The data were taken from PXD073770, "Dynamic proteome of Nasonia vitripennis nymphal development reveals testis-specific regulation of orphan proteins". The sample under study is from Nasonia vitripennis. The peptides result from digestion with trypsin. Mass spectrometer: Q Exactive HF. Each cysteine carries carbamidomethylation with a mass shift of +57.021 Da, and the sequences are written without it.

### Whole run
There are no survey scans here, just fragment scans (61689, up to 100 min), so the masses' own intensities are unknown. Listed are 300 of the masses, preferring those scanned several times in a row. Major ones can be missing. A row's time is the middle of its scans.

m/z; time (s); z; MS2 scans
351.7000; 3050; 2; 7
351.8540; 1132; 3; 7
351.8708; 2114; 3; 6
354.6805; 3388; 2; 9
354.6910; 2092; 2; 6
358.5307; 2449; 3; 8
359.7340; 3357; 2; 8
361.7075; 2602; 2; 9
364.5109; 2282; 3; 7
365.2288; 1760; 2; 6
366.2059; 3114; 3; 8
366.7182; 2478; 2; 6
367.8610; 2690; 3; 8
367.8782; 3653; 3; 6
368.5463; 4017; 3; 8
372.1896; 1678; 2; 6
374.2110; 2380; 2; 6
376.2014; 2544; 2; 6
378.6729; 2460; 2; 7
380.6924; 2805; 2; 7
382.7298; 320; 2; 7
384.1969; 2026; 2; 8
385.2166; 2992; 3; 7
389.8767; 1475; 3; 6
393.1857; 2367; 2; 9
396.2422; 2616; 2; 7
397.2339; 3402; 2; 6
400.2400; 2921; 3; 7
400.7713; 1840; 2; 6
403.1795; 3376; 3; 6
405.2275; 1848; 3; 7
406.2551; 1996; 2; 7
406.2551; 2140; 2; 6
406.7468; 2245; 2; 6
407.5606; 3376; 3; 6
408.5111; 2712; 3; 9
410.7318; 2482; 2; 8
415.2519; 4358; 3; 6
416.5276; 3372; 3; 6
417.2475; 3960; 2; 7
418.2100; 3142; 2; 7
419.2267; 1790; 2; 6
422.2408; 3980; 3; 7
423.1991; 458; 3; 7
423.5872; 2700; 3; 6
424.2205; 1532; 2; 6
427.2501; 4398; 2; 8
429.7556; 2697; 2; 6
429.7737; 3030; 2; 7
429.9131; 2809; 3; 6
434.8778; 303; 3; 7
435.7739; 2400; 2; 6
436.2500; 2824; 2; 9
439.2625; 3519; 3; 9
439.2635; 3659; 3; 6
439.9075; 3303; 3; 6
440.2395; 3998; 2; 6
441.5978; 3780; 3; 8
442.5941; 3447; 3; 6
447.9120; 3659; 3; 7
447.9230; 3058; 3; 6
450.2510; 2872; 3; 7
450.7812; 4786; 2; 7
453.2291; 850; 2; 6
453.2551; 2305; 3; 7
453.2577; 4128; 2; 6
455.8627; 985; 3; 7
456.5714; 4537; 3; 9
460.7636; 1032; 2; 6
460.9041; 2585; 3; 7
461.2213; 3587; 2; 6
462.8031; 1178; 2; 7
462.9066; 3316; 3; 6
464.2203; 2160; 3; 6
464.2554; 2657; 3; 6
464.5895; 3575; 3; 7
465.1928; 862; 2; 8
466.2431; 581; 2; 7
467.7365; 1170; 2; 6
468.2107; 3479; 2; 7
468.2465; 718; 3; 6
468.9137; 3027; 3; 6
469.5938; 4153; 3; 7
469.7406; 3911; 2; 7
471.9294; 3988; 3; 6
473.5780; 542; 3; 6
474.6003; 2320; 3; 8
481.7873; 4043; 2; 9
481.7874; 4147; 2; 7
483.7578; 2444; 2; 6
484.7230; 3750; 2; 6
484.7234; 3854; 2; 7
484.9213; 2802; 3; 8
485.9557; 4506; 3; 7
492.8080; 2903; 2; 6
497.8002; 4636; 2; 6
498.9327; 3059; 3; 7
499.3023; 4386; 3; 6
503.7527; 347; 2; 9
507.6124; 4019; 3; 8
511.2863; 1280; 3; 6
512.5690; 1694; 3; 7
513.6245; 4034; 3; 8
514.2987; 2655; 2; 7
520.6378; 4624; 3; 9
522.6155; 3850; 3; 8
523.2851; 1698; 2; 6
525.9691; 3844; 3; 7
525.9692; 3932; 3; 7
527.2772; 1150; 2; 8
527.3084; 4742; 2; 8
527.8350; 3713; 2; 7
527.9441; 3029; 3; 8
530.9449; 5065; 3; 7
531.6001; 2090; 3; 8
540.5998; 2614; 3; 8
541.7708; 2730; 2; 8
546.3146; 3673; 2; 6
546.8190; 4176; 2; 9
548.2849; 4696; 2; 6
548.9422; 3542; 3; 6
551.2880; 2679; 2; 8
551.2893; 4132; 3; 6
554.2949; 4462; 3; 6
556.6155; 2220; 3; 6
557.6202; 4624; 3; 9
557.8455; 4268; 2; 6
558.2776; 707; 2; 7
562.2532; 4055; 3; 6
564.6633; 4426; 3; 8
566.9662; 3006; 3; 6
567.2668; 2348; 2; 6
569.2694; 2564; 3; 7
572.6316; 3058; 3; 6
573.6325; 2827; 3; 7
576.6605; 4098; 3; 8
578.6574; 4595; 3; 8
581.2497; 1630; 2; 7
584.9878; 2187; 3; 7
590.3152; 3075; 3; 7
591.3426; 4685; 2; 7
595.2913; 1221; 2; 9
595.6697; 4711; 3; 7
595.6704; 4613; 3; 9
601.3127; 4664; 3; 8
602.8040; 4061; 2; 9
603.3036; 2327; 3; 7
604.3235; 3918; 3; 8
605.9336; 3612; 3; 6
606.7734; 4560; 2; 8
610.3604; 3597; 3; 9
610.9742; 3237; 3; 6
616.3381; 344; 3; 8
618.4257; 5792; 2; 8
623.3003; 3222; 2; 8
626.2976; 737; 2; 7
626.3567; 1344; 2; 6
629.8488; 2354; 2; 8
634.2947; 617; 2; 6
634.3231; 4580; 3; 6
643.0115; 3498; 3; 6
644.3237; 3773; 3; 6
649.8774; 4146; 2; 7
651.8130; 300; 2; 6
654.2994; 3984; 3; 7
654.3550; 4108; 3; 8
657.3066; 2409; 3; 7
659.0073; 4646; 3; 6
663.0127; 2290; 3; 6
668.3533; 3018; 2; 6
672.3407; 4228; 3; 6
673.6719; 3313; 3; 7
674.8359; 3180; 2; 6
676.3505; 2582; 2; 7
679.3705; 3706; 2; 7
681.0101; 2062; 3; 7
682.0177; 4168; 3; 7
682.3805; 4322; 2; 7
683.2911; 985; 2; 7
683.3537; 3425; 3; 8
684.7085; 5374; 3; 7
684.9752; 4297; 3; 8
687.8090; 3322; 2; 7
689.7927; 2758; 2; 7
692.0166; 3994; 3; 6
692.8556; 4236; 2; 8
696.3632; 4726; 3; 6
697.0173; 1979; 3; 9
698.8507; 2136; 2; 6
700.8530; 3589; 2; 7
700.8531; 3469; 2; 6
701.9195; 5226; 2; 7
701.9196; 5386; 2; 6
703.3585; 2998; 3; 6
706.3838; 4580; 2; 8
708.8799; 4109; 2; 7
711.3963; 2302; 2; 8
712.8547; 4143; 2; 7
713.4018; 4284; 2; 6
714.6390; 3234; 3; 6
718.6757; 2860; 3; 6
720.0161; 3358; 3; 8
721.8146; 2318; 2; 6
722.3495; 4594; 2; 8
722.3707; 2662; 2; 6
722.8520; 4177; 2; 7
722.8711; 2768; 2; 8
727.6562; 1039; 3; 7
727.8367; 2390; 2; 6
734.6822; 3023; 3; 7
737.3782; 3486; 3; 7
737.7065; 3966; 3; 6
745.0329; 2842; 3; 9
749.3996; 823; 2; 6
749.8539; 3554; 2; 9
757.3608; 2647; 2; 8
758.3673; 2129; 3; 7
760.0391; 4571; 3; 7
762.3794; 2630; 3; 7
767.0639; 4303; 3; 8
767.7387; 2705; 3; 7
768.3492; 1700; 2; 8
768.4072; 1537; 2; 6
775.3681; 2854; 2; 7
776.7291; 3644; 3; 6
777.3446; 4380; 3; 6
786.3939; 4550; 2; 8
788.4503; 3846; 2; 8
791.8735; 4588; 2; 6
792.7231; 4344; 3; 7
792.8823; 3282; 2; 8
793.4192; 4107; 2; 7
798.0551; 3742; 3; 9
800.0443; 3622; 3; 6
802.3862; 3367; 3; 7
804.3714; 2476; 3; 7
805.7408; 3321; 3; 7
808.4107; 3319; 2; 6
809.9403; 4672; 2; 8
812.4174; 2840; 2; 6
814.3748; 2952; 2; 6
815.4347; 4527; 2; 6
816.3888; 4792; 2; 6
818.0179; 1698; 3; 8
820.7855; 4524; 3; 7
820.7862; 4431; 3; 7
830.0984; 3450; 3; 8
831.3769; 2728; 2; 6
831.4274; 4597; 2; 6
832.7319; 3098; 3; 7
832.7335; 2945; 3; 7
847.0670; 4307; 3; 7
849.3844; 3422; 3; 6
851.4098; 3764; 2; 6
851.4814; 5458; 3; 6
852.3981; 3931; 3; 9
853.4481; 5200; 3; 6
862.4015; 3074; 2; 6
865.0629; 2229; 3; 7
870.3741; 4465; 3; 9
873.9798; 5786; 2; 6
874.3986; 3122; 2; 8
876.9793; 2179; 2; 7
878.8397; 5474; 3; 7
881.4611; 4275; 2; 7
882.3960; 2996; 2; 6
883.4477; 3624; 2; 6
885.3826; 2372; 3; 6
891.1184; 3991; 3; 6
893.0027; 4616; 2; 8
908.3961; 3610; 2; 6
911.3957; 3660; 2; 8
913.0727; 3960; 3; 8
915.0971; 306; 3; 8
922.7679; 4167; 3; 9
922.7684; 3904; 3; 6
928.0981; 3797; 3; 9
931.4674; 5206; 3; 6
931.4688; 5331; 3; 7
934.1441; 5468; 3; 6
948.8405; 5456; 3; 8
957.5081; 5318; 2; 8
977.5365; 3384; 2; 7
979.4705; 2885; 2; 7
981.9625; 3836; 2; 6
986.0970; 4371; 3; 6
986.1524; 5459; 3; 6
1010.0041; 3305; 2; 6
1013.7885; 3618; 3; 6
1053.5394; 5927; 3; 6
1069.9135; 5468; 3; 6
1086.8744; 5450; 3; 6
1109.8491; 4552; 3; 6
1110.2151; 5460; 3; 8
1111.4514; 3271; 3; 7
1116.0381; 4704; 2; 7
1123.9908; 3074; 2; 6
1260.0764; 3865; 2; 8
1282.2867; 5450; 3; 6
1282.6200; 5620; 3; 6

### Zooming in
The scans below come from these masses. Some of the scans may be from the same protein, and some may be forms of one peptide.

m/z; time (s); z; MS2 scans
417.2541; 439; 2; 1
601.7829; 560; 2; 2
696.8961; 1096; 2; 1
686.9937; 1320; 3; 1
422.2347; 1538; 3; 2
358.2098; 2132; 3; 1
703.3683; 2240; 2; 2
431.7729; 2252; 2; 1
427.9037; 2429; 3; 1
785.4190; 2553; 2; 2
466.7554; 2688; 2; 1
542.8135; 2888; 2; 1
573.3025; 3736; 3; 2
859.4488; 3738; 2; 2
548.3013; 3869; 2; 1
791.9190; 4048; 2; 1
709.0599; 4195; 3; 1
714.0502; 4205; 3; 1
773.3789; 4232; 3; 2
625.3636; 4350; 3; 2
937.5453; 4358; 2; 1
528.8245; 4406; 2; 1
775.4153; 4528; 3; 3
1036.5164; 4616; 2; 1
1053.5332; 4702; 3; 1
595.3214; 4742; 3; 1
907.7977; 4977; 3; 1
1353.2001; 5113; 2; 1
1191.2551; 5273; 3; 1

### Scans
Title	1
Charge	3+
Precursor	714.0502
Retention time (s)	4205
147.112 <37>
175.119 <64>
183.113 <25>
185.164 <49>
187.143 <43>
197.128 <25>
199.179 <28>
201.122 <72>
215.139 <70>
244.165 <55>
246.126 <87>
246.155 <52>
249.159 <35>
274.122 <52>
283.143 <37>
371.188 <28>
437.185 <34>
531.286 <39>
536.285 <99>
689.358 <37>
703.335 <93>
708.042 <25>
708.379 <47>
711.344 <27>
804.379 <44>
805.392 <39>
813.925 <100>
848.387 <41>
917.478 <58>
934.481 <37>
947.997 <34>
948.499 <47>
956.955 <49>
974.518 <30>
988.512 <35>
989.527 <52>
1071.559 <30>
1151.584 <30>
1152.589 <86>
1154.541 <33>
Marked peaks: 175.119 is y1 | 246.155 is y2 | 708.042 is precursor-H2O³⁺ | 708.379 is precursor-NH3³⁺ | 711.344 is b7 | 947.997 is b17²⁺ | 948.499 is b17²⁺ 13C | 974.518 is b18-H2O²⁺
What it could be: {"GPVREGDLLTLLESEREAR": 0.60}

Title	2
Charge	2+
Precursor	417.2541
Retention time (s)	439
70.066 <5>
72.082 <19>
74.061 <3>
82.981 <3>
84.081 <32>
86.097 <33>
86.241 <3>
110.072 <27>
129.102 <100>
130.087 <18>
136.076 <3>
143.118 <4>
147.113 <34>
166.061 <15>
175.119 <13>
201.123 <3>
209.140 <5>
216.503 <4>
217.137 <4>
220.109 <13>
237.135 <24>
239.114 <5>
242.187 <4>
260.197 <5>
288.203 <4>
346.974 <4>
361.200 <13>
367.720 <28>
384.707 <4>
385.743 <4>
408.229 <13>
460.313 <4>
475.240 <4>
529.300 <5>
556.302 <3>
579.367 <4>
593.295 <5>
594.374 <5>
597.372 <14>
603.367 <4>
Marked peaks: 72.082 is imm. V | 74.061 is imm. T | 84.081 is imm. K-NH3 | 86.097 is imm. L/I | 110.072 is imm. H | 129.102 is y1-H2O | 130.087 is y1-NH3 | 147.113 is y1 | 201.123 is internal TV | 209.140 is a2 | 237.135 is b2 | 239.114 is internal HT | 242.187 is y2-H2O | 260.197 is y2 | 367.720 is y6²⁺ | 460.313 is y4 | 475.240 is b4 | 556.302 is b5-H2O | 579.367 is y5-H2O | 597.372 is y5
What it could be: {"VHHTVLK": 0.98}

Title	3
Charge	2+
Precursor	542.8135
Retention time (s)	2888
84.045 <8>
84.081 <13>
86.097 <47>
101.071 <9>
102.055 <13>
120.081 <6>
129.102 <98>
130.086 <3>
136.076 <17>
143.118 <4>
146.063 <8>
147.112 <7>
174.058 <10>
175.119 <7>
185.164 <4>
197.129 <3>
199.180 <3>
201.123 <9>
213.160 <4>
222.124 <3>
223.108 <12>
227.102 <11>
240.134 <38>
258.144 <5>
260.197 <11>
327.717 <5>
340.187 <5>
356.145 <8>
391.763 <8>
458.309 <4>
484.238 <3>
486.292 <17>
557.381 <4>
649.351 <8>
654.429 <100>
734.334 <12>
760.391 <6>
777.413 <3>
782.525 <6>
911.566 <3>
Marked peaks: 84.045 is imm. E-H2O | 84.081 is imm. K-NH3 | 86.097 is imm. L/I | 102.055 is imm. E | 146.063 is a1 | 174.058 is b1 | 175.119 is y1 | 327.717 is y6²⁺ | 391.763 is y7²⁺ | 458.309 is y4 | 557.381 is y5 | 654.429 is y6 | 782.525 is y7 | 911.566 is y8
What it could be: {"[+42.0106]-MEKPVVLAR": 0.99}
Apparently also in the isolation window: SYKPEEIQYPELK/3 at m/z 541.95, with 147.112 is y1 | 260.197 is y2 | 486.292 is y4 | 649.351 is y5 | 734.334 is b6 | 777.413 is y6

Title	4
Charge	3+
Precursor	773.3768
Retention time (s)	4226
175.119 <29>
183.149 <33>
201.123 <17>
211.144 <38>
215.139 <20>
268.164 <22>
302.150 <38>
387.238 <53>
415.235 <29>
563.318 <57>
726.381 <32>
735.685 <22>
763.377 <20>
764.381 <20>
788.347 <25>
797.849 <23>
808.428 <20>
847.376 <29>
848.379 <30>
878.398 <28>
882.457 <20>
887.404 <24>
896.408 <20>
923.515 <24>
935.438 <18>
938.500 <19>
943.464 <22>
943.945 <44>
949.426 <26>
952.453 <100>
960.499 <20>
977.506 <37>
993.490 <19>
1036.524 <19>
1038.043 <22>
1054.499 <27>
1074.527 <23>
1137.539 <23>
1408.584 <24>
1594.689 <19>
Marked peaks: 175.119 is y1 | 183.149 is a2 | 201.123 is internal VT | 211.144 is b2 | 268.164 is b3 | 302.150 is internal PGF | 387.238 is a4 | 415.235 is b4 | 735.685 is y20³⁺ | 797.849 is y14²⁺ | 847.376 is y15²⁺ | 848.379 is y7 | 943.464 is y17-H2O²⁺ | 943.945 is y17-NH3²⁺ | 949.426 is y8 | 952.453 is y17²⁺ | 1054.499 is y19²⁺ | 1408.584 is y12 | 1594.689 is y14
What it could be: {"LPGFPLVSVTENDTNDDSKNR": 0.90}

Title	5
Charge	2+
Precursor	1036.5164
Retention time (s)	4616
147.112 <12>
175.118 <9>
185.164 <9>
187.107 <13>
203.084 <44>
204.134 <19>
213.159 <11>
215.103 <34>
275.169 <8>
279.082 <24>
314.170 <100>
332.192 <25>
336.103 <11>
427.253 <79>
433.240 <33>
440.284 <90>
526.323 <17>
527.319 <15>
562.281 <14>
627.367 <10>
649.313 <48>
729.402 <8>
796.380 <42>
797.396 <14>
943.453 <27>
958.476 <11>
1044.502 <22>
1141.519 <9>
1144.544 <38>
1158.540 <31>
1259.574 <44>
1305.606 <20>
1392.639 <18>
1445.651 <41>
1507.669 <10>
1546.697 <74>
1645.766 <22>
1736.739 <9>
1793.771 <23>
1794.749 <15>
Marked peaks: 147.112 is y1 | 185.164 is internal VL-CO | 187.107 is a2 | 213.159 is internal VL | 215.103 is b2 | 314.170 is b3 | 427.253 is b4 | 440.284 is y4 | 526.323 is b5 | 527.319 is y5 | 627.367 is b6 | 958.476 is y9 | 1144.544 is y11 | 1259.574 is y12 | 1445.651 is y13 | 1546.697 is y14 | 1645.766 is y15
What it could be: {"DVVLVTWDGENDTTSPPVK": 0.99}

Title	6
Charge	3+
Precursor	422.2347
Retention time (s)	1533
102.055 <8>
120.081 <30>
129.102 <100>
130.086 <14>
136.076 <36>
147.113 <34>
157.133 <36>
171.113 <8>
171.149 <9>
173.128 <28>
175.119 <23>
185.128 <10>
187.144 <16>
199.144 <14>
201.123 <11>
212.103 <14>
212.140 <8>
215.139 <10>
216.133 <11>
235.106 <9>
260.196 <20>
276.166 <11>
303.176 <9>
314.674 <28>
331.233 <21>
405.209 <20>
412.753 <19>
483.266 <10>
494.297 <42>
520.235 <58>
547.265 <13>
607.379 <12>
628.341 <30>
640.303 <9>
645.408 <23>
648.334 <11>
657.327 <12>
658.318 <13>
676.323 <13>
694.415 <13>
Marked peaks: 129.102 is y1-H2O | 130.086 is y1-NH3 | 136.076 is imm. Y | 147.113 is y1 | 216.133 is b2 | 260.196 is y2 | 331.233 is y3 | 494.297 is y4 | 607.379 is y5 | 640.303 is b7-H2O | 658.318 is b7 | 694.415 is y6
What it could be: {"SKPNSGSLYAIK": 0.99}

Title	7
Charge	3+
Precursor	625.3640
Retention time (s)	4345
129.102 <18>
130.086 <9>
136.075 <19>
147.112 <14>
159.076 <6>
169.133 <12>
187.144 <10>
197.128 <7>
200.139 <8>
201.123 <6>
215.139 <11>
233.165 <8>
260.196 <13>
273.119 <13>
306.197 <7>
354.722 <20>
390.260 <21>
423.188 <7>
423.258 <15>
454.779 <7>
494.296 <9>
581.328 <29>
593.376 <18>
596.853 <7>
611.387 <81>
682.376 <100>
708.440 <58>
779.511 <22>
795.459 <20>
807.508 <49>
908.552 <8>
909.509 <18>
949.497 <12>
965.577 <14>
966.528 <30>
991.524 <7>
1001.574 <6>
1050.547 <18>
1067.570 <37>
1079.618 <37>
Marked peaks: 129.102 is y1-H2O | 130.086 is y1-NH3 | 136.075 is imm. Y | 147.112 is y1 | 159.076 is internal TG | 169.133 is internal PV-CO | 187.144 is internal IT-CO | 197.128 is internal PV | 201.123 is internal VT | 215.139 is internal IT | 260.196 is y2 | 273.119 is internal TGN | 306.197 is b5²⁺ | 354.722 is b6²⁺ | 423.188 is internal TSAY | 423.258 is y3 | 454.779 is b8²⁺ | 494.296 is y4 | 581.328 is y5 | 593.376 is b5-H2O | 596.853 is b11²⁺ | 611.387 is b5 | 682.376 is y6 | 708.440 is b6 | 779.511 is a7 | 795.459 is y7 | 807.508 is b7 | 908.552 is b8 | 909.509 is y8 | 949.497 is y9-NH3 | 965.577 is b9 | 966.528 is y9 | 1050.547 is y10-NH3 | 1067.570 is y10 | 1079.618 is b10
What it could be: {"ILRLDPVTGNITSAYLK": 0.99}

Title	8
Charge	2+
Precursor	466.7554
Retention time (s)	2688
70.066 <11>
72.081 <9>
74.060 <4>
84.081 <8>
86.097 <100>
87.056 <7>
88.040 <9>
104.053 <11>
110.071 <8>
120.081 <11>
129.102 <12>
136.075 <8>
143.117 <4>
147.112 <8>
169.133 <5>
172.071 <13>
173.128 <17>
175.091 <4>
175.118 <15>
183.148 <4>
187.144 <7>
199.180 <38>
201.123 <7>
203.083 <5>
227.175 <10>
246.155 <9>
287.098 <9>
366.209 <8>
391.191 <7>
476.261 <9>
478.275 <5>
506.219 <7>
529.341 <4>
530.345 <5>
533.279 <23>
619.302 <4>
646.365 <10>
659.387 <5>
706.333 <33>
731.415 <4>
Marked peaks: 74.060 is imm. T | 86.097 is imm. L/I | 88.040 is imm. D | 173.128 is internal LS-CO | 175.118 is y1 | 199.180 is a2 | 201.123 is internal LS | 227.175 is b2 | 391.191 is y3 | 506.219 is y4 | 619.302 is y5 | 706.333 is y6
What it could be: {"LLSLDTDR": 0.99}
Apparently also in the isolation window: NGDLGPFGR/2 at m/z 466.73, with 172.071 is b2 | 287.098 is b3 | 476.261 is y4 | 533.279 is y5 | 646.365 is y6

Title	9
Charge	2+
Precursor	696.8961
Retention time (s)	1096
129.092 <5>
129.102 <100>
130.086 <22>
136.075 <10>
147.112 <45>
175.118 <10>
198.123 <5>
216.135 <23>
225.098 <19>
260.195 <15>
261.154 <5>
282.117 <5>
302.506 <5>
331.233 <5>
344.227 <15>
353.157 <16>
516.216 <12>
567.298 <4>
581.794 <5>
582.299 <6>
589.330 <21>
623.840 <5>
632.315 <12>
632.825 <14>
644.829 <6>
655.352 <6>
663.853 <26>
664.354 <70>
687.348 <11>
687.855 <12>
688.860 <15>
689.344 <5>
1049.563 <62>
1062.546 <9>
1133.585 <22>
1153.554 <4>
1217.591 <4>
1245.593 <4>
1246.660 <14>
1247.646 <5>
Against scan 6, the neutral mass is about 128.10 Da heavier. The peaks in common include scan 6's y1, y2 and y3. Moved by the same mass: that scan's b2 to 344.227 (b3 here).
Marked peaks: 129.102 is y1-H2O | 130.086 is y1-NH3 | 136.075 is imm. Y | 147.112 is y1 | 198.123 is b2-H2O | 216.135 is b2 | 260.195 is y2 | 331.233 is y3 | 344.227 is b3 | 567.298 is b11²⁺ | 589.330 is y11²⁺ | 623.840 is b12²⁺ | 1049.563 is y10 | 1062.546 is b10 | 1133.585 is b11 | 1246.660 is b12 | 1247.646 is y12-NH3
What it could be: {"KSKPNSGSLYAIK": 0.90}

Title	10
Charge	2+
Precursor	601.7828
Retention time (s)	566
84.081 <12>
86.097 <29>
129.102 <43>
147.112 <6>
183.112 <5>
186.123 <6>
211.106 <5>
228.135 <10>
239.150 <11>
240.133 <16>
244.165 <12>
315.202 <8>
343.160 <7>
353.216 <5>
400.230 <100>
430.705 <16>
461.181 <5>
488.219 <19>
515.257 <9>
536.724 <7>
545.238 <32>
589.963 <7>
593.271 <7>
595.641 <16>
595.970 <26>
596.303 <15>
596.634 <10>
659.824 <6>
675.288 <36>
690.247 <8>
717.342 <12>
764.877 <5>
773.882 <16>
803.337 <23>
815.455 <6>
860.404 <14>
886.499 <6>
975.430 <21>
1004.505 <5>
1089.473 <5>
Marked peaks: 84.081 is imm. K-NH3 | 86.097 is imm. L/I | 186.123 is internal GK | 211.106 is b2-NH3 | 228.135 is b2 | 343.160 is b3 | 400.230 is y4 | 430.705 is y8²⁺ | 461.181 is internal DGKC | 488.219 is y9²⁺ | 515.257 is y5 | 536.724 is y10-NH3²⁺ | 545.238 is y10²⁺ | 593.271 is precursor-NH3²⁺ | 675.288 is y6 | 803.337 is b7 | 860.404 is y8 | 975.430 is y9 | 1089.473 is y10
What it could be: {"INDGKCDPAGR": 0.99}

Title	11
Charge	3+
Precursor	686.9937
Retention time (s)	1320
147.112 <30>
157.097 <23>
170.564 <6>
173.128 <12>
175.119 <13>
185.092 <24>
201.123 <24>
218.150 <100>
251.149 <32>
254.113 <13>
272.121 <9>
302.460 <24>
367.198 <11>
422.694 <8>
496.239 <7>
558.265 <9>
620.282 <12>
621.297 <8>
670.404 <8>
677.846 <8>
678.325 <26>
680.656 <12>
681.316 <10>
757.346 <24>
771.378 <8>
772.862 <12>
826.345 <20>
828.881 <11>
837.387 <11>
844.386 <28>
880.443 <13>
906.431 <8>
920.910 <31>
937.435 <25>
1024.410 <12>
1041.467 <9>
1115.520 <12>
Marked peaks: 147.112 is y1 | 157.097 is a2 | 185.092 is b2 | 201.123 is y2-NH3 | 218.150 is y2 | 254.113 is b3-H2O | 272.121 is b3 | 367.198 is b4-H2O | 422.694 is y8²⁺ | 496.239 is b5-H2O | 558.265 is b11²⁺ | 620.282 is y6 | 680.656 is precursor-H2O³⁺ | 757.346 is y7 | 771.378 is b7 | 772.862 is y15²⁺ | 828.881 is y16-NH3²⁺ | 837.387 is y16²⁺ | 844.386 is y8 | 920.910 is b18²⁺ | 937.435 is y18²⁺ | 1115.520 is b11
What it could be: {"SPSIEKEGATDVSHSEADAK picked at isotope +1": 0.90}

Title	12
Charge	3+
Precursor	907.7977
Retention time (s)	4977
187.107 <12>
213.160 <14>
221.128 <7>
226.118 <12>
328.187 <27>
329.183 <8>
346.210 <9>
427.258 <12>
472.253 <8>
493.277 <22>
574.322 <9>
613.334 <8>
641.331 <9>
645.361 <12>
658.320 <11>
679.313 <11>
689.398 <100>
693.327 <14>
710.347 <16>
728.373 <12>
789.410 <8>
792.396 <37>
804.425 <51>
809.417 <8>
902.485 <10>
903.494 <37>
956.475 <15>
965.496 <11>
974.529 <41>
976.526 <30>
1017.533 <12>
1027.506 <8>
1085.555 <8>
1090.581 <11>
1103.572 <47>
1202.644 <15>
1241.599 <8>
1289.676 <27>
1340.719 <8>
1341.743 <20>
Marked peaks: 187.107 is internal VS | 213.160 is b2 | 226.118 is internal PQ | 328.187 is b3 | 329.183 is y3-NH3 | 346.210 is y3 | 427.258 is b4 | 472.253 is internal PVFQ | 493.277 is y4 | 574.322 is b5 | 645.361 is b6 | 689.398 is y6 | 792.396 is b7 | 804.425 is y7 | 903.494 is y8 | 965.496 is y19²⁺ | 974.529 is y9 | 1085.555 is y10-H2O | 1103.572 is y10 | 1202.644 is y11 | 1289.676 is y12
What it could be: {"VIDVFAM[+15.9949]PQTGTGVSVEAVDPVFQAK": 0.99}

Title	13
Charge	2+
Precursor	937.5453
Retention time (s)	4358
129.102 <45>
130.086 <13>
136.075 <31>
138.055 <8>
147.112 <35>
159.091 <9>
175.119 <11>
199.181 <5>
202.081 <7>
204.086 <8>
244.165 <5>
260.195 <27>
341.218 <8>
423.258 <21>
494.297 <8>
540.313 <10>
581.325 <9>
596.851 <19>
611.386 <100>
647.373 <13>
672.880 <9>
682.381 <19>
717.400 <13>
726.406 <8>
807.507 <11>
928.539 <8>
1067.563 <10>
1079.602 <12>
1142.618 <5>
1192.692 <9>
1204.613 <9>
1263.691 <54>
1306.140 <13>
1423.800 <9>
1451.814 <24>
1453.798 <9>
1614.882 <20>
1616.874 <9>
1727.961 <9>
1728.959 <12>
The same neutral mass as scan 7, at another charge and at about the same time. Recurring here: that scan's b11²⁺, y1, y2, y3, y4, y5, y6 and y10.
Marked peaks: 129.102 is y1-H2O | 130.086 is y1-NH3 | 136.075 is imm. Y | 147.112 is y1 | 199.181 is a2 | 260.195 is y2 | 423.258 is y3 | 494.297 is y4 | 540.313 is b10²⁺ | 581.325 is y5 | 596.851 is b11²⁺ | 611.386 is b5 | 647.373 is b12²⁺ | 682.381 is y6 | 717.400 is b14-H2O²⁺ | 726.406 is b14²⁺ | 807.507 is b7 | 928.539 is precursor-H2O²⁺ | 1067.563 is y10 | 1079.602 is b10 | 1192.692 is b11 | 1263.691 is y12 | 1451.814 is b14 | 1614.882 is b15 | 1727.961 is b16 | 1728.959 is b16 13C
What it could be: {"ILRLDPVTGNITSAYLK": 0.99}

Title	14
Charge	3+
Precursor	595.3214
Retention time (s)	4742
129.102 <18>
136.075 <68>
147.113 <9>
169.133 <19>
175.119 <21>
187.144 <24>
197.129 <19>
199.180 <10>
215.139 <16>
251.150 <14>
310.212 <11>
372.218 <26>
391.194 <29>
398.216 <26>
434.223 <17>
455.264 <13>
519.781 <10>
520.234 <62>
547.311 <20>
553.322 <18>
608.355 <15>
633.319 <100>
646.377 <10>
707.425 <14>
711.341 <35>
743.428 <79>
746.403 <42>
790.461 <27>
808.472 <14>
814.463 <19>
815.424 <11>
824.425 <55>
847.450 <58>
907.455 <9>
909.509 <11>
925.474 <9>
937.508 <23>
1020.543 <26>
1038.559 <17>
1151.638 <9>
Marked peaks: 169.133 is internal PV-CO | 175.119 is y1 | 187.144 is internal LT-CO | 197.129 is internal PV | 215.139 is internal LT | 391.194 is y3 | 519.781 is b10²⁺ | 520.234 is y4 | 633.319 is y5 | 711.341 is b7 | 746.403 is y6 | 824.425 is b8 | 847.450 is y7 | 909.509 is a9 | 937.508 is b9 | 1020.543 is b10-H2O | 1038.559 is b10 | 1151.638 is b11
What it could be: {"GPVREGDLLTLLESER": 0.99}
Apparently also in the isolation window: IHFPLVTYAPVISAEK/3 at m/z 595.67, with 147.113 is y1 | 251.150 is b2 | 398.216 is b3 | 434.223 is y4 | 547.311 is y5 | 608.355 is b5 | 646.377 is y6 | 707.425 is b6 | 743.428 is y7 | 808.472 is b7 | 814.463 is y8

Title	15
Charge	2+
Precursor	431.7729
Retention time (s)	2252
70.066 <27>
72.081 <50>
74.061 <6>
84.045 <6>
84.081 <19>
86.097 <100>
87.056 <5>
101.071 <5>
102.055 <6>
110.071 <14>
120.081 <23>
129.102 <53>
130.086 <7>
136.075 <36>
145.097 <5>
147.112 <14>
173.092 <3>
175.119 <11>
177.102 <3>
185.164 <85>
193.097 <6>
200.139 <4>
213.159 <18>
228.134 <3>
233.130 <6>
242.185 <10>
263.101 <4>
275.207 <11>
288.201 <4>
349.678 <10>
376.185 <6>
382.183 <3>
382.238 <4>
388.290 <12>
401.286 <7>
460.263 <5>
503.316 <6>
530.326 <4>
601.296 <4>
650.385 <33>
Marked peaks: 72.081 is imm. V | 84.081 is imm. K-NH3 | 86.097 is imm. L/I | 120.081 is imm. F | 129.102 is y1-H2O | 130.086 is y1-NH3 | 147.112 is y1 | 185.164 is a2 | 213.159 is b2 | 242.185 is internal LK | 263.101 is internal FD | 275.207 is y2 | 376.185 is internal IFD | 382.238 is y6²⁺ | 388.290 is y3 | 503.316 is y4 | 650.385 is y5
What it could be: {"VIFDLKK": 0.99}

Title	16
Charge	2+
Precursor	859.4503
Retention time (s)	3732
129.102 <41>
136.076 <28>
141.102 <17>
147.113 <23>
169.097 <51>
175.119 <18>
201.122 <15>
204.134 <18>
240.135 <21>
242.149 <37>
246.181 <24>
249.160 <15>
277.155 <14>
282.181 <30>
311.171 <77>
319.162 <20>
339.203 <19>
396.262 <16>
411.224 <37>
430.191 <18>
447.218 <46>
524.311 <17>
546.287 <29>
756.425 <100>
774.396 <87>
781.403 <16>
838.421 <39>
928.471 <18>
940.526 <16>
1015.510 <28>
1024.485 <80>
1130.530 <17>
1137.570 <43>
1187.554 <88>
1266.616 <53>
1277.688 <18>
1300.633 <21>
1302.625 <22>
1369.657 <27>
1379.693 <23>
Marked peaks: 129.102 is y1-H2O | 147.113 is y1 | 240.135 is internal APA | 246.181 is y2 | 282.181 is internal PAI | 339.203 is b4 | 411.224 is internal PAIE | 524.311 is internal PAIEL | 774.396 is y14²⁺ | 781.403 is y6 | 838.421 is y7 | 1024.485 is y9 | 1137.570 is y10 | 1266.616 is y11 | 1379.693 is y12
What it could be: {"VAPAIELGEGPHWDVK": 0.99}

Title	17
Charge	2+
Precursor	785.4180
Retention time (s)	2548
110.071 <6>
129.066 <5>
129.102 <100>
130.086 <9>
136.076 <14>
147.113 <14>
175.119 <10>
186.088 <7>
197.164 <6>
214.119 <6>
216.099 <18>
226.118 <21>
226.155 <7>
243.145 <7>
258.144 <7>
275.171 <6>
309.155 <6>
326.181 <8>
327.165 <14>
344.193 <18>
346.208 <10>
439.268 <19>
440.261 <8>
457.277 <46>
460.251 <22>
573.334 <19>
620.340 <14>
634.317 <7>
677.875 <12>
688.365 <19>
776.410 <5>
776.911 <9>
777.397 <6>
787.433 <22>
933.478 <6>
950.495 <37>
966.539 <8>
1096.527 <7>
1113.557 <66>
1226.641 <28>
Marked peaks: 129.102 is y1-H2O | 130.086 is y1-NH3 | 136.076 is imm. Y | 147.113 is y1 | 186.088 is internal NA | 216.099 is b2 | 243.145 is internal NK | 258.144 is y2-NH3 | 275.171 is y2 | 326.181 is b3-H2O | 327.165 is b3-NH3 | 344.193 is b3 | 346.208 is y3 | 439.268 is b4-H2O | 457.277 is b4 | 460.251 is y4 | 573.334 is y5 | 620.340 is b5 | 677.875 is y11²⁺ | 688.365 is y6 | 776.410 is precursor-H2O²⁺ | 776.911 is precursor-NH3²⁺ | 787.433 is y7 | 950.495 is y8 | 1096.527 is y9-NH3 | 1113.557 is y9 | 1226.641 is y10
What it could be: {"TNKLYYVDINAQK": 0.99}

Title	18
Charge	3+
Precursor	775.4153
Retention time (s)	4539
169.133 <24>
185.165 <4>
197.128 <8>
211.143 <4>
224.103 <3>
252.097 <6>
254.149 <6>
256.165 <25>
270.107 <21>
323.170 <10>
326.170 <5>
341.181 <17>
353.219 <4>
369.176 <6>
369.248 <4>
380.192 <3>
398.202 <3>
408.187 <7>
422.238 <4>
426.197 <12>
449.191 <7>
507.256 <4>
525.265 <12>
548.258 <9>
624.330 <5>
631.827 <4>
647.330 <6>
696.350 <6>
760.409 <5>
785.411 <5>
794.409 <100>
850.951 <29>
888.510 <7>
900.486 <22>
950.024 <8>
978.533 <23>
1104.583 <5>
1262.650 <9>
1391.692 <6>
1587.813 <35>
Marked peaks: 169.133 is internal PV-CO | 197.128 is internal PV | 211.143 is internal IP | 252.097 is b3-H2O | 254.149 is internal GPV | 256.165 is internal VGV | 270.107 is b3 | 326.170 is internal PVE | 341.181 is a4 | 353.219 is internal PVGV | 369.176 is b4 | 369.248 is internal GVVI | 398.202 is a5 | 408.187 is b5-H2O | 426.197 is b5 | 449.191 is y4 | 507.256 is b6-H2O | 525.265 is b6 | 548.258 is y5 | 624.330 is b7 | 631.827 is y12²⁺ | 647.330 is y6 | 696.350 is y13²⁺ | 760.409 is y7 | 785.411 is y15-H2O²⁺ | 794.409 is y15²⁺ | 850.951 is y16²⁺ | 888.510 is y8 | 900.486 is y17²⁺ | 950.024 is y18²⁺ | 978.533 is y19²⁺ | 1104.583 is y10 | 1262.650 is y12 | 1391.692 is y13 | 1587.813 is y15
What it could be: {"DGPVGVVIPVEGTTDKLVVGCGR": 0.99}

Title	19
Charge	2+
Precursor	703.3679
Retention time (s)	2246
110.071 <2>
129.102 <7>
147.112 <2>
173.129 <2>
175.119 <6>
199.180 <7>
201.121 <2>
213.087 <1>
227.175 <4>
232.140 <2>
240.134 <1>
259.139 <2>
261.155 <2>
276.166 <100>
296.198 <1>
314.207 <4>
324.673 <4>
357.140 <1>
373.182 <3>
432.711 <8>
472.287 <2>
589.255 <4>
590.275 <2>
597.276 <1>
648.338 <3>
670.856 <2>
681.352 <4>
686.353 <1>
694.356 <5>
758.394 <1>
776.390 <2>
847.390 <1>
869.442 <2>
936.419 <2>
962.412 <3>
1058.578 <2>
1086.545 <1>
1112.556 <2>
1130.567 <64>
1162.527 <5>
Marked peaks: 173.129 is internal LS-CO | 175.119 is y1 | 199.180 is a2 | 201.121 is internal LS | 227.175 is b2 | 259.139 is y2-NH3 | 276.166 is y2 | 296.198 is b3-H2O | 314.207 is b3 | 373.182 is y3-H2O | 432.711 is y7²⁺ | 648.338 is y5 | 694.356 is precursor-H2O²⁺ | 758.394 is b7 | 847.390 is y7-NH3 | 962.412 is y8-NH3 | 1112.556 is b10-H2O | 1130.567 is b10 | 1162.527 is y10-NH3
What it could be: {"LLSLDTDRTDTR": 0.99}

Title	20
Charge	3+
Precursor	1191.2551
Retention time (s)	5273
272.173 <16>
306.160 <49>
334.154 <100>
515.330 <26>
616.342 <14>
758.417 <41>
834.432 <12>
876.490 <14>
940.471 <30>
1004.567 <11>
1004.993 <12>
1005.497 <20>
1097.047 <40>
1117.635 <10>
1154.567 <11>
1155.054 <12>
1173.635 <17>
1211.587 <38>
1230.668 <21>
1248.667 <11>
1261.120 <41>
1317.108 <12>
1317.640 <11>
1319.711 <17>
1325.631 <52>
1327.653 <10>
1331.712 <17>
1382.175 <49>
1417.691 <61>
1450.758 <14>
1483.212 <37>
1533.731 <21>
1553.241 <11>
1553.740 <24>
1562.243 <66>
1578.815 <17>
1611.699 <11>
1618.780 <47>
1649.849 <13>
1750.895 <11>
Marked peaks: 306.160 is a2 | 334.154 is b2 | 515.330 is y4 | 758.417 is y6 | 834.432 is y14²⁺ | 940.471 is y16²⁺ | 1004.993 is y17²⁺ | 1005.497 is y17²⁺ 13C | 1097.047 is y19²⁺ | 1154.567 is y20²⁺ | 1211.587 is y21²⁺ | 1261.120 is y22²⁺ | 1317.108 is y23-NH3²⁺ | 1325.631 is y23²⁺ | 1382.175 is y24²⁺ | 1417.691 is y25²⁺ | 1483.212 is y26²⁺ | 1533.731 is y27²⁺ | 1553.241 is y28-H2O²⁺ | 1553.740 is y28-NH3²⁺ | 1562.243 is y28²⁺ | 1618.780 is y29²⁺ | 1649.849 is y14-H2O
What it could be: {"FWLGTMALEVNDAIEPDRGTFYAVDQDLNLR picked at isotope +2": 0.99}

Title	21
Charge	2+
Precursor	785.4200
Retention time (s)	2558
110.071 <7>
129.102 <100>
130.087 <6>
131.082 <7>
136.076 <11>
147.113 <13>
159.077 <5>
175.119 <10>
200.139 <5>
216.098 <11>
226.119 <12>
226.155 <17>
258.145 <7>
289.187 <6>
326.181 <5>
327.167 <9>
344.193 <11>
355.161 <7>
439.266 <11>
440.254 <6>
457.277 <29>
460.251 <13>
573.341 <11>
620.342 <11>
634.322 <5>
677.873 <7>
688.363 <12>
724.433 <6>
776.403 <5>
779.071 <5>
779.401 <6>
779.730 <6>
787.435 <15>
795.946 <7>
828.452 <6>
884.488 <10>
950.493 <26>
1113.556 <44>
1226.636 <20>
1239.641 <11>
Same precursor as scan 17 and at about the same time. Shared peaks include that scan's y4, y5, y6, y7, y8, y9, y10 and y11²⁺.
Marked peaks: 129.102 is y1-H2O | 130.087 is y1-NH3 | 136.076 is imm. Y | 147.113 is y1 | 216.098 is b2 | 258.145 is y2-NH3 | 326.181 is b3-H2O | 327.167 is b3-NH3 | 344.193 is b3 | 439.266 is b4-H2O | 440.254 is b4-NH3 | 457.277 is b4 | 460.251 is y4 | 573.341 is y5 | 620.342 is b5 | 677.873 is y11²⁺ | 688.363 is y6 | 787.435 is y7 | 950.493 is y8 | 1113.556 is y9 | 1226.636 is y10
What it could be: {"TNKLYYVDINAQK": 0.99}

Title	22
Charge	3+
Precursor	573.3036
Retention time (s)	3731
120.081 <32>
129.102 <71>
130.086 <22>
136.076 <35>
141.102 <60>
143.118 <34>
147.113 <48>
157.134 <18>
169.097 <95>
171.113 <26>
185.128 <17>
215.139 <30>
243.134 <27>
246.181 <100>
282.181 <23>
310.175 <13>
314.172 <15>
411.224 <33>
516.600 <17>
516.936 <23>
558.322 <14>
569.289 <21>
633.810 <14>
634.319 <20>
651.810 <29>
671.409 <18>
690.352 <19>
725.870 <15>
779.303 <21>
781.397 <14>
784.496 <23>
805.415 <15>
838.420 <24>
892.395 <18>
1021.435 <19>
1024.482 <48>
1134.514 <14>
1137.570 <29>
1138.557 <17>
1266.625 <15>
The same neutral mass as scan 16, at another charge and at about the same time. Shared peaks include scan 16's y1, y2, y6, y7, y9 and y10.
Marked peaks: 129.102 is y1-H2O | 130.086 is y1-NH3 | 143.118 is a2 | 147.113 is y1 | 171.113 is b2 | 246.181 is y2 | 282.181 is internal PAI | 314.172 is internal AIE | 411.224 is internal PAIE | 516.600 is y14³⁺ | 516.936 is y14³⁺ 13C | 569.289 is y10²⁺ | 633.810 is y11²⁺ | 690.352 is y12²⁺ | 725.870 is y13²⁺ | 781.397 is y6 | 838.420 is y7 | 1024.482 is y9 | 1137.570 is y10
What it could be: {"VAPAIELGEGPHWDVK": 0.99}

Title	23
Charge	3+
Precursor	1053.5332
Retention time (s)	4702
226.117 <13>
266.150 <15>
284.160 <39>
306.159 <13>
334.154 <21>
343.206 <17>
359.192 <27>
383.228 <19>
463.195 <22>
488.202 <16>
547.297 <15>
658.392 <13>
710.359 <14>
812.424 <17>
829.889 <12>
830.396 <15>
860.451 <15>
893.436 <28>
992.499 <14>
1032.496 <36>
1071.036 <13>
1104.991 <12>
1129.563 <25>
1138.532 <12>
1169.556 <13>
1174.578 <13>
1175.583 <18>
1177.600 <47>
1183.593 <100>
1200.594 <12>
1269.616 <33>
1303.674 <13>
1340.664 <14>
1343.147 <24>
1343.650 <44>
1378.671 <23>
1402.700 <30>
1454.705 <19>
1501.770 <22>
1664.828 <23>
Marked peaks: 226.117 is internal PQ | 284.160 is b3-H2O | 359.192 is internal TSVA | 383.228 is b4-H2O | 893.436 is y8 | 992.499 is y9 | 1071.036 is y19²⁺ | 1129.563 is y10 | 1174.578 is y21-H2O²⁺ | 1183.593 is y21²⁺ | 1200.594 is y11 | 1269.616 is y23²⁺ | 1343.147 is y24²⁺ | 1343.650 is y24²⁺ 13C | 1378.671 is y25²⁺ | 1402.700 is y13 | 1501.770 is y14 | 1664.828 is y15
What it could be: {"ITSVAFGDPQFDTLYVTTAHVGMTAEEKK picked at isotope +2": 0.90}

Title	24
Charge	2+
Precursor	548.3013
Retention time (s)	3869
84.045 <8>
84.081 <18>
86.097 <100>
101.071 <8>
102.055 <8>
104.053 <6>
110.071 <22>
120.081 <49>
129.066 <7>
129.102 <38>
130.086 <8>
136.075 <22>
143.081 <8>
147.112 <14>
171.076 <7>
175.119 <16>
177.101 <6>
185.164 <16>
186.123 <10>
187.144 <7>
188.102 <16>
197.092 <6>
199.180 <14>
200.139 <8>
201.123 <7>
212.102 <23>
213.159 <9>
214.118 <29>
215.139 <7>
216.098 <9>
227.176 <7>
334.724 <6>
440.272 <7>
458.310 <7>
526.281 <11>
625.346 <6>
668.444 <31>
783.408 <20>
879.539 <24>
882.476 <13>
Marked peaks: 120.081 is imm. F | 175.119 is y1 | 186.123 is a2 | 197.092 is b2-NH3 | 214.118 is b2 | 526.281 is y4 | 625.346 is y5 | 783.408 is y7 | 882.476 is y8
What it could be: {"VNVGTVGFFR": 0.99}

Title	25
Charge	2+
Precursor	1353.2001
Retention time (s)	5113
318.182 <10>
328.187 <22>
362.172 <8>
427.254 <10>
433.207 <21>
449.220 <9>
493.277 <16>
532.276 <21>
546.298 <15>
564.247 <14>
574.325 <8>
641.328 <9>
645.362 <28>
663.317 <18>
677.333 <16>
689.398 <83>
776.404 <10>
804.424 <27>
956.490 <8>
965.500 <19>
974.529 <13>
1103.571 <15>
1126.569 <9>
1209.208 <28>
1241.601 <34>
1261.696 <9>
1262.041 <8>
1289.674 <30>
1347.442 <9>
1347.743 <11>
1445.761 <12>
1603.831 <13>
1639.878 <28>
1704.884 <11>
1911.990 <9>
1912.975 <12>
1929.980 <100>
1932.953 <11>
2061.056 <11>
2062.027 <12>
Compared with scan 12, the neutral mass is about 15.99 Da lighter. Shared peaks include that scan's b6, y4, y6, y7, y9, y10, y12 and y19²⁺. Shifted by that mass: scan 12's b7 to 776.404.
Marked peaks: 318.182 is internal VFA | 328.187 is b3 | 362.172 is internal DVF | 427.254 is b4 | 433.207 is internal DVFA | 449.220 is internal VFAM | 493.277 is y4 | 574.325 is b5 | 645.362 is b6 | 689.398 is y6 | 776.404 is b7 | 804.424 is y7 | 956.490 is y19-H2O²⁺ | 965.500 is y19²⁺ | 974.529 is y9 | 1103.571 is y10 | 1289.674 is y12 | 1445.761 is y14 | 1603.831 is y16 | 1704.884 is y17 | 1911.990 is y19-H2O | 1912.975 is y19-NH3 | 1929.980 is y19
What it could be: {"VIDVFAMPQTGTGVSVEAVDPVFQAK": 0.99}

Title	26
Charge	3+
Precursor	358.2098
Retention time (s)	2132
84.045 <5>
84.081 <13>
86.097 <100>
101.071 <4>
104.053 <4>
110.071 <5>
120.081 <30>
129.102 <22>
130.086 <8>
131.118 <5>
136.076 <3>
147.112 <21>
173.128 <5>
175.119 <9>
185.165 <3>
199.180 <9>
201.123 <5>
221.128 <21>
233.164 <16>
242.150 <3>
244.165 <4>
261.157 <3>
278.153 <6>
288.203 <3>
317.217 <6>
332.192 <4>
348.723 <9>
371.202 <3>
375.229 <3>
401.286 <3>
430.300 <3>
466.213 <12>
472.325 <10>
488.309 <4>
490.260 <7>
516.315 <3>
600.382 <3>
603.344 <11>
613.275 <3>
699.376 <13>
Marked peaks: 84.045 is imm. Q-NH3 | 84.081 is imm. K-NH3 | 86.097 is imm. L/I | 101.071 is imm. Q | 110.071 is imm. H | 120.081 is imm. F | 129.102 is y1-H2O | 130.086 is y1-NH3 | 147.112 is y1 | 173.128 is internal LS-CO | 201.123 is internal LS | 233.164 is a2 | 242.150 is internal QI | 261.157 is b2 | 371.202 is y3 | 699.376 is y6
What it could be: {"IFLSQIHSK": 0.98}

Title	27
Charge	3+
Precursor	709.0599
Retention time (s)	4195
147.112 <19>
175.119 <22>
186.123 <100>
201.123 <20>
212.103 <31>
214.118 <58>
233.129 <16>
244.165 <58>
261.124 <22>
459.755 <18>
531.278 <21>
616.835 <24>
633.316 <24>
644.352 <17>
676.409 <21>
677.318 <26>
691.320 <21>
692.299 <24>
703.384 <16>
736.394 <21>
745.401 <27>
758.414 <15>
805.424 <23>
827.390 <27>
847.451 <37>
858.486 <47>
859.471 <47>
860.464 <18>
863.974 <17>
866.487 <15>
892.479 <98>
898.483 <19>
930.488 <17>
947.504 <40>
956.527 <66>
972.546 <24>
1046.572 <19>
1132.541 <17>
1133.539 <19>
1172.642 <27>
Against scan 14, this peptide measures about 341.22 Da heavier. Recurring here: scan 14's y1, y5 and y7.
Marked peaks: 175.119 is y1 | 186.123 is a2 | 214.118 is b2 | 633.316 is y5 | 703.384 is precursor-NH3³⁺ | 847.451 is y7 | 859.471 is b16-NH3²⁺ | 863.974 is y15²⁺ | 892.479 is y16²⁺ | 956.527 is y17²⁺
What it could be: {"NVKGPVREGDLLTLLESER": 0.90}

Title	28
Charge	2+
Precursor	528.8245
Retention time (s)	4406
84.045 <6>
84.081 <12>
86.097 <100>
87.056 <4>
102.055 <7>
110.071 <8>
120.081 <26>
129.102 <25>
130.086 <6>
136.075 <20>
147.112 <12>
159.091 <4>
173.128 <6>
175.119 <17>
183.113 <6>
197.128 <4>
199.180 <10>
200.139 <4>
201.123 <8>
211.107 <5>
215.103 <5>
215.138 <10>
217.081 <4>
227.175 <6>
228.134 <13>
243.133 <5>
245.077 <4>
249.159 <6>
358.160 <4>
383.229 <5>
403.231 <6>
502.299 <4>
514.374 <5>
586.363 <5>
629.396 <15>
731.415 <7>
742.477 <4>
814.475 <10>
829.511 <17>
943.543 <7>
Marked peaks: 86.097 is imm. L/I | 87.056 is imm. N | 173.128 is internal SI-CO | 175.119 is y1 | 183.113 is internal SI-H2O | 199.180 is internal LL-CO | 200.139 is a2 | 201.123 is internal SI | 211.107 is b2-NH3 | 227.175 is internal LL | 228.134 is b2 | 514.374 is y4 | 629.396 is y5 | 742.477 is y6 | 829.511 is y7
What it could be: {"LNSIDLLIR": 0.99}

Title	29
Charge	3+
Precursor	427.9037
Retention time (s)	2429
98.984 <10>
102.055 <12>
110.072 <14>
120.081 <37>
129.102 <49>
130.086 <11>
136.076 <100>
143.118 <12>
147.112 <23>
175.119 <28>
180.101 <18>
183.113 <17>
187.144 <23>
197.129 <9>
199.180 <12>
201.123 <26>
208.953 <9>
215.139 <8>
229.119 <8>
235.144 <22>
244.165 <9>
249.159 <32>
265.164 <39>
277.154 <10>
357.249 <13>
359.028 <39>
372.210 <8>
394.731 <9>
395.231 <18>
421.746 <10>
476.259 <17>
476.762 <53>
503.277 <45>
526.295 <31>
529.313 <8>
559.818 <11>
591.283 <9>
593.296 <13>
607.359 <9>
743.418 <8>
Marked peaks: 136.076 is imm. Y | 175.119 is y1 | 249.159 is a2 | 265.164 is y4²⁺ | 277.154 is b2 | 372.210 is y6²⁺ | 421.746 is y7²⁺ | 503.277 is y8²⁺ | 559.818 is y9²⁺ | 743.418 is y6
What it could be: {"YLYVVDTRPR": 0.99}

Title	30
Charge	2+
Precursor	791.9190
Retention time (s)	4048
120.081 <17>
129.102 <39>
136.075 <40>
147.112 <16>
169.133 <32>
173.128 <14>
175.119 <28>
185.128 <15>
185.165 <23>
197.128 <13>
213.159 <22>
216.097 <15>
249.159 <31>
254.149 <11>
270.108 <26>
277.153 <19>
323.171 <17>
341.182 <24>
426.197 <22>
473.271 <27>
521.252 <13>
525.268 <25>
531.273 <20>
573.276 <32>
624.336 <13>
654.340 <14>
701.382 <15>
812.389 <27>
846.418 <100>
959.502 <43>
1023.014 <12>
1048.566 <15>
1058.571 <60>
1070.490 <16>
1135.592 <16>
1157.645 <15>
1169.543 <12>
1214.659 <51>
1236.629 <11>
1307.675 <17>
Relative to scan 18, this peptide measures about 741.40 Da lighter. The peaks in common include scan 18's b3, b5, b6 and b7. Shifted by that mass: scan 18's y8 to 147.112 (y1 here), y12 to 521.252 (y5 here), y15 to 846.418 (y8 here).
Marked peaks: 129.102 is y1-H2O | 147.112 is y1 | 254.149 is internal GPV | 270.108 is b3 | 426.197 is b5 | 521.252 is y5 | 525.268 is b6 | 624.336 is b7 | 846.418 is y8 | 959.502 is y9 | 1058.571 is y10 | 1157.645 is y11 | 1214.659 is y12
What it could be: {"DGPVGVVIPVEGTTDK": 0.99}

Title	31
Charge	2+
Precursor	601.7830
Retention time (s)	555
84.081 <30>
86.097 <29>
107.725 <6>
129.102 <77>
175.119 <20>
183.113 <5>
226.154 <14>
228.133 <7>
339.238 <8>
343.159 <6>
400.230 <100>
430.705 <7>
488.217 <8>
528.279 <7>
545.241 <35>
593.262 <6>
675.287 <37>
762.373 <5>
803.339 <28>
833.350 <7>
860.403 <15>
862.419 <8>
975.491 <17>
The same precursor as scan 10 and at about the same time. Shared peaks include that scan's b3, b7, y4, y6, y8, y8²⁺, y9²⁺ and y10²⁺.
Marked peaks: 84.081 is imm. K-NH3 | 86.097 is imm. L/I | 175.119 is y1 | 228.133 is b2 | 343.159 is b3 | 400.230 is y4 | 430.705 is y8²⁺ | 488.217 is y9²⁺ | 528.279 is b5 | 545.241 is y10²⁺ | 593.262 is precursor-NH3²⁺ | 675.287 is y6 | 803.339 is b7 | 860.403 is y8
What it could be: {"INDGKCDPAGR": 0.99}

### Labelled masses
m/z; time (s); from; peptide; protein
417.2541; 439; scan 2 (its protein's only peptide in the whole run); VHHTVLK; TBC1 domain family member 13 (A0A7M7H6H0) (rests on one peptide)
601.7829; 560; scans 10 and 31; INDGKCDPAGR; Regucalcin (A0A7M7R298)
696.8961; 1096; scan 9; KSKPNSGSLYAIK; Regucalcin (A0A7M7R298)
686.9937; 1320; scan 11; SPSIEKEGATDVSHSEADAK picked at isotope +1; Microtubule-associated protein futsch (A0A7M7HGD8)
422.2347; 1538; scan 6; SKPNSGSLYAIK; Regucalcin (A0A7M7R298)
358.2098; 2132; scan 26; IFLSQIHSK; Aminopeptidase (A0A7M7ITN2)
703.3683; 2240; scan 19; LLSLDTDRTDTR; Regucalcin (A0A7M7R298)
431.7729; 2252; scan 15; VIFDLKK; Regucalcin (A0A7M7R298)
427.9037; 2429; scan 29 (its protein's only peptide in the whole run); YLYVVDTRPR; phosphatidylinositol-3,5-bisphosphate 3-phosphatase (A0A7M7G6N8) (rests on one peptide)
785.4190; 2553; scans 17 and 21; TNKLYYVDINAQK; Regucalcin (A0A7M7R298)
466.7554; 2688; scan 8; LLSLDTDR; Regucalcin (A0A7M7R298)
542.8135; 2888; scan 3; [+42.0106]-MEKPVVLAR; Small ribosomal subunit protein eS28 (A0A7M7LJU3)
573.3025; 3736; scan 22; VAPAIELGEGPHWDVK; Regucalcin (A0A7M7R298)
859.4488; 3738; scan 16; VAPAIELGEGPHWDVK; Regucalcin (A0A7M7R298)
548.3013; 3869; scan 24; VNVGTVGFFR; Aminopeptidase (A0A7M7ITN2)
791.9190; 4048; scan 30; DGPVGVVIPVEGTTDK; Regucalcin (A0A7M7R298)
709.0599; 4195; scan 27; NVKGPVREGDLLTLLESER; Small ribosomal subunit protein eS28 (A0A7M7LJU3)
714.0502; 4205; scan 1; GPVREGDLLTLLESEREAR (uncertain); Small ribosomal subunit protein eS28 (A0A7M7LJU3), if the peptide is right
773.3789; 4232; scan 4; LPGFPLVSVTENDTNDDSKNR; Aminopeptidase (A0A7M7ITN2)
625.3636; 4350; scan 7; ILRLDPVTGNITSAYLK; Regucalcin (A0A7M7R298)
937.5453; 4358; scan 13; ILRLDPVTGNITSAYLK; Regucalcin (A0A7M7R298)
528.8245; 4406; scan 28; LNSIDLLIR; Aminopeptidase (A0A7M7ITN2)
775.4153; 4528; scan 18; DGPVGVVIPVEGTTDKLVVGCGR; Regucalcin (A0A7M7R298)
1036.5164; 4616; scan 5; DVVLVTWDGENDTTSPPVK; Regucalcin (A0A7M7R298)
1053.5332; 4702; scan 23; ITSVAFGDPQFDTLYVTTAHVGMTAEEKK picked at isotope +2; Regucalcin (A0A7M7R298)
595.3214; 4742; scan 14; GPVREGDLLTLLESER; Small ribosomal subunit protein eS28 (A0A7M7LJU3)
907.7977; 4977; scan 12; VIDVFAM[+15.9949]PQTGTGVSVEAVDPVFQAK; 26S proteasome non-ATPase regulatory subunit 14 (A0A7M7G877)
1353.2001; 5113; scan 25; VIDVFAMPQTGTGVSVEAVDPVFQAK; 26S proteasome non-ATPase regulatory subunit 14 (A0A7M7G877)
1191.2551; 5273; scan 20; FWLGTMALEVNDAIEPDRGTFYAVDQDLNLR picked at isotope +2; Regucalcin (A0A7M7R298)

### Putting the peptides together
- Scans 3, 14 and 27: 3 peptides of Small ribosomal subunit protein eS28 (100114027, A0A7M7LJU3). These scans cover residues 1-9 and 41-59 of its 65 residues. Scan 1 may belong here too.
- Scans 4, 24, 26 and 28: 4 peptides of Aminopeptidase (A0A7M7ITN2). These scans cover residues 68-76, 470-490, 553-562 and 654-662 of its 887 residues.
- Scans 5, 6, 7, 8, 9, 10, 13, 15, 16, 17, 18, 19, 20, 21, 22, 23, 30 and 31: 14 peptides of Regucalcin (100113493, A0A7M7R298). These scans cover residues 8-95, 97-150, 198-204 and 253-293 of its 309 residues.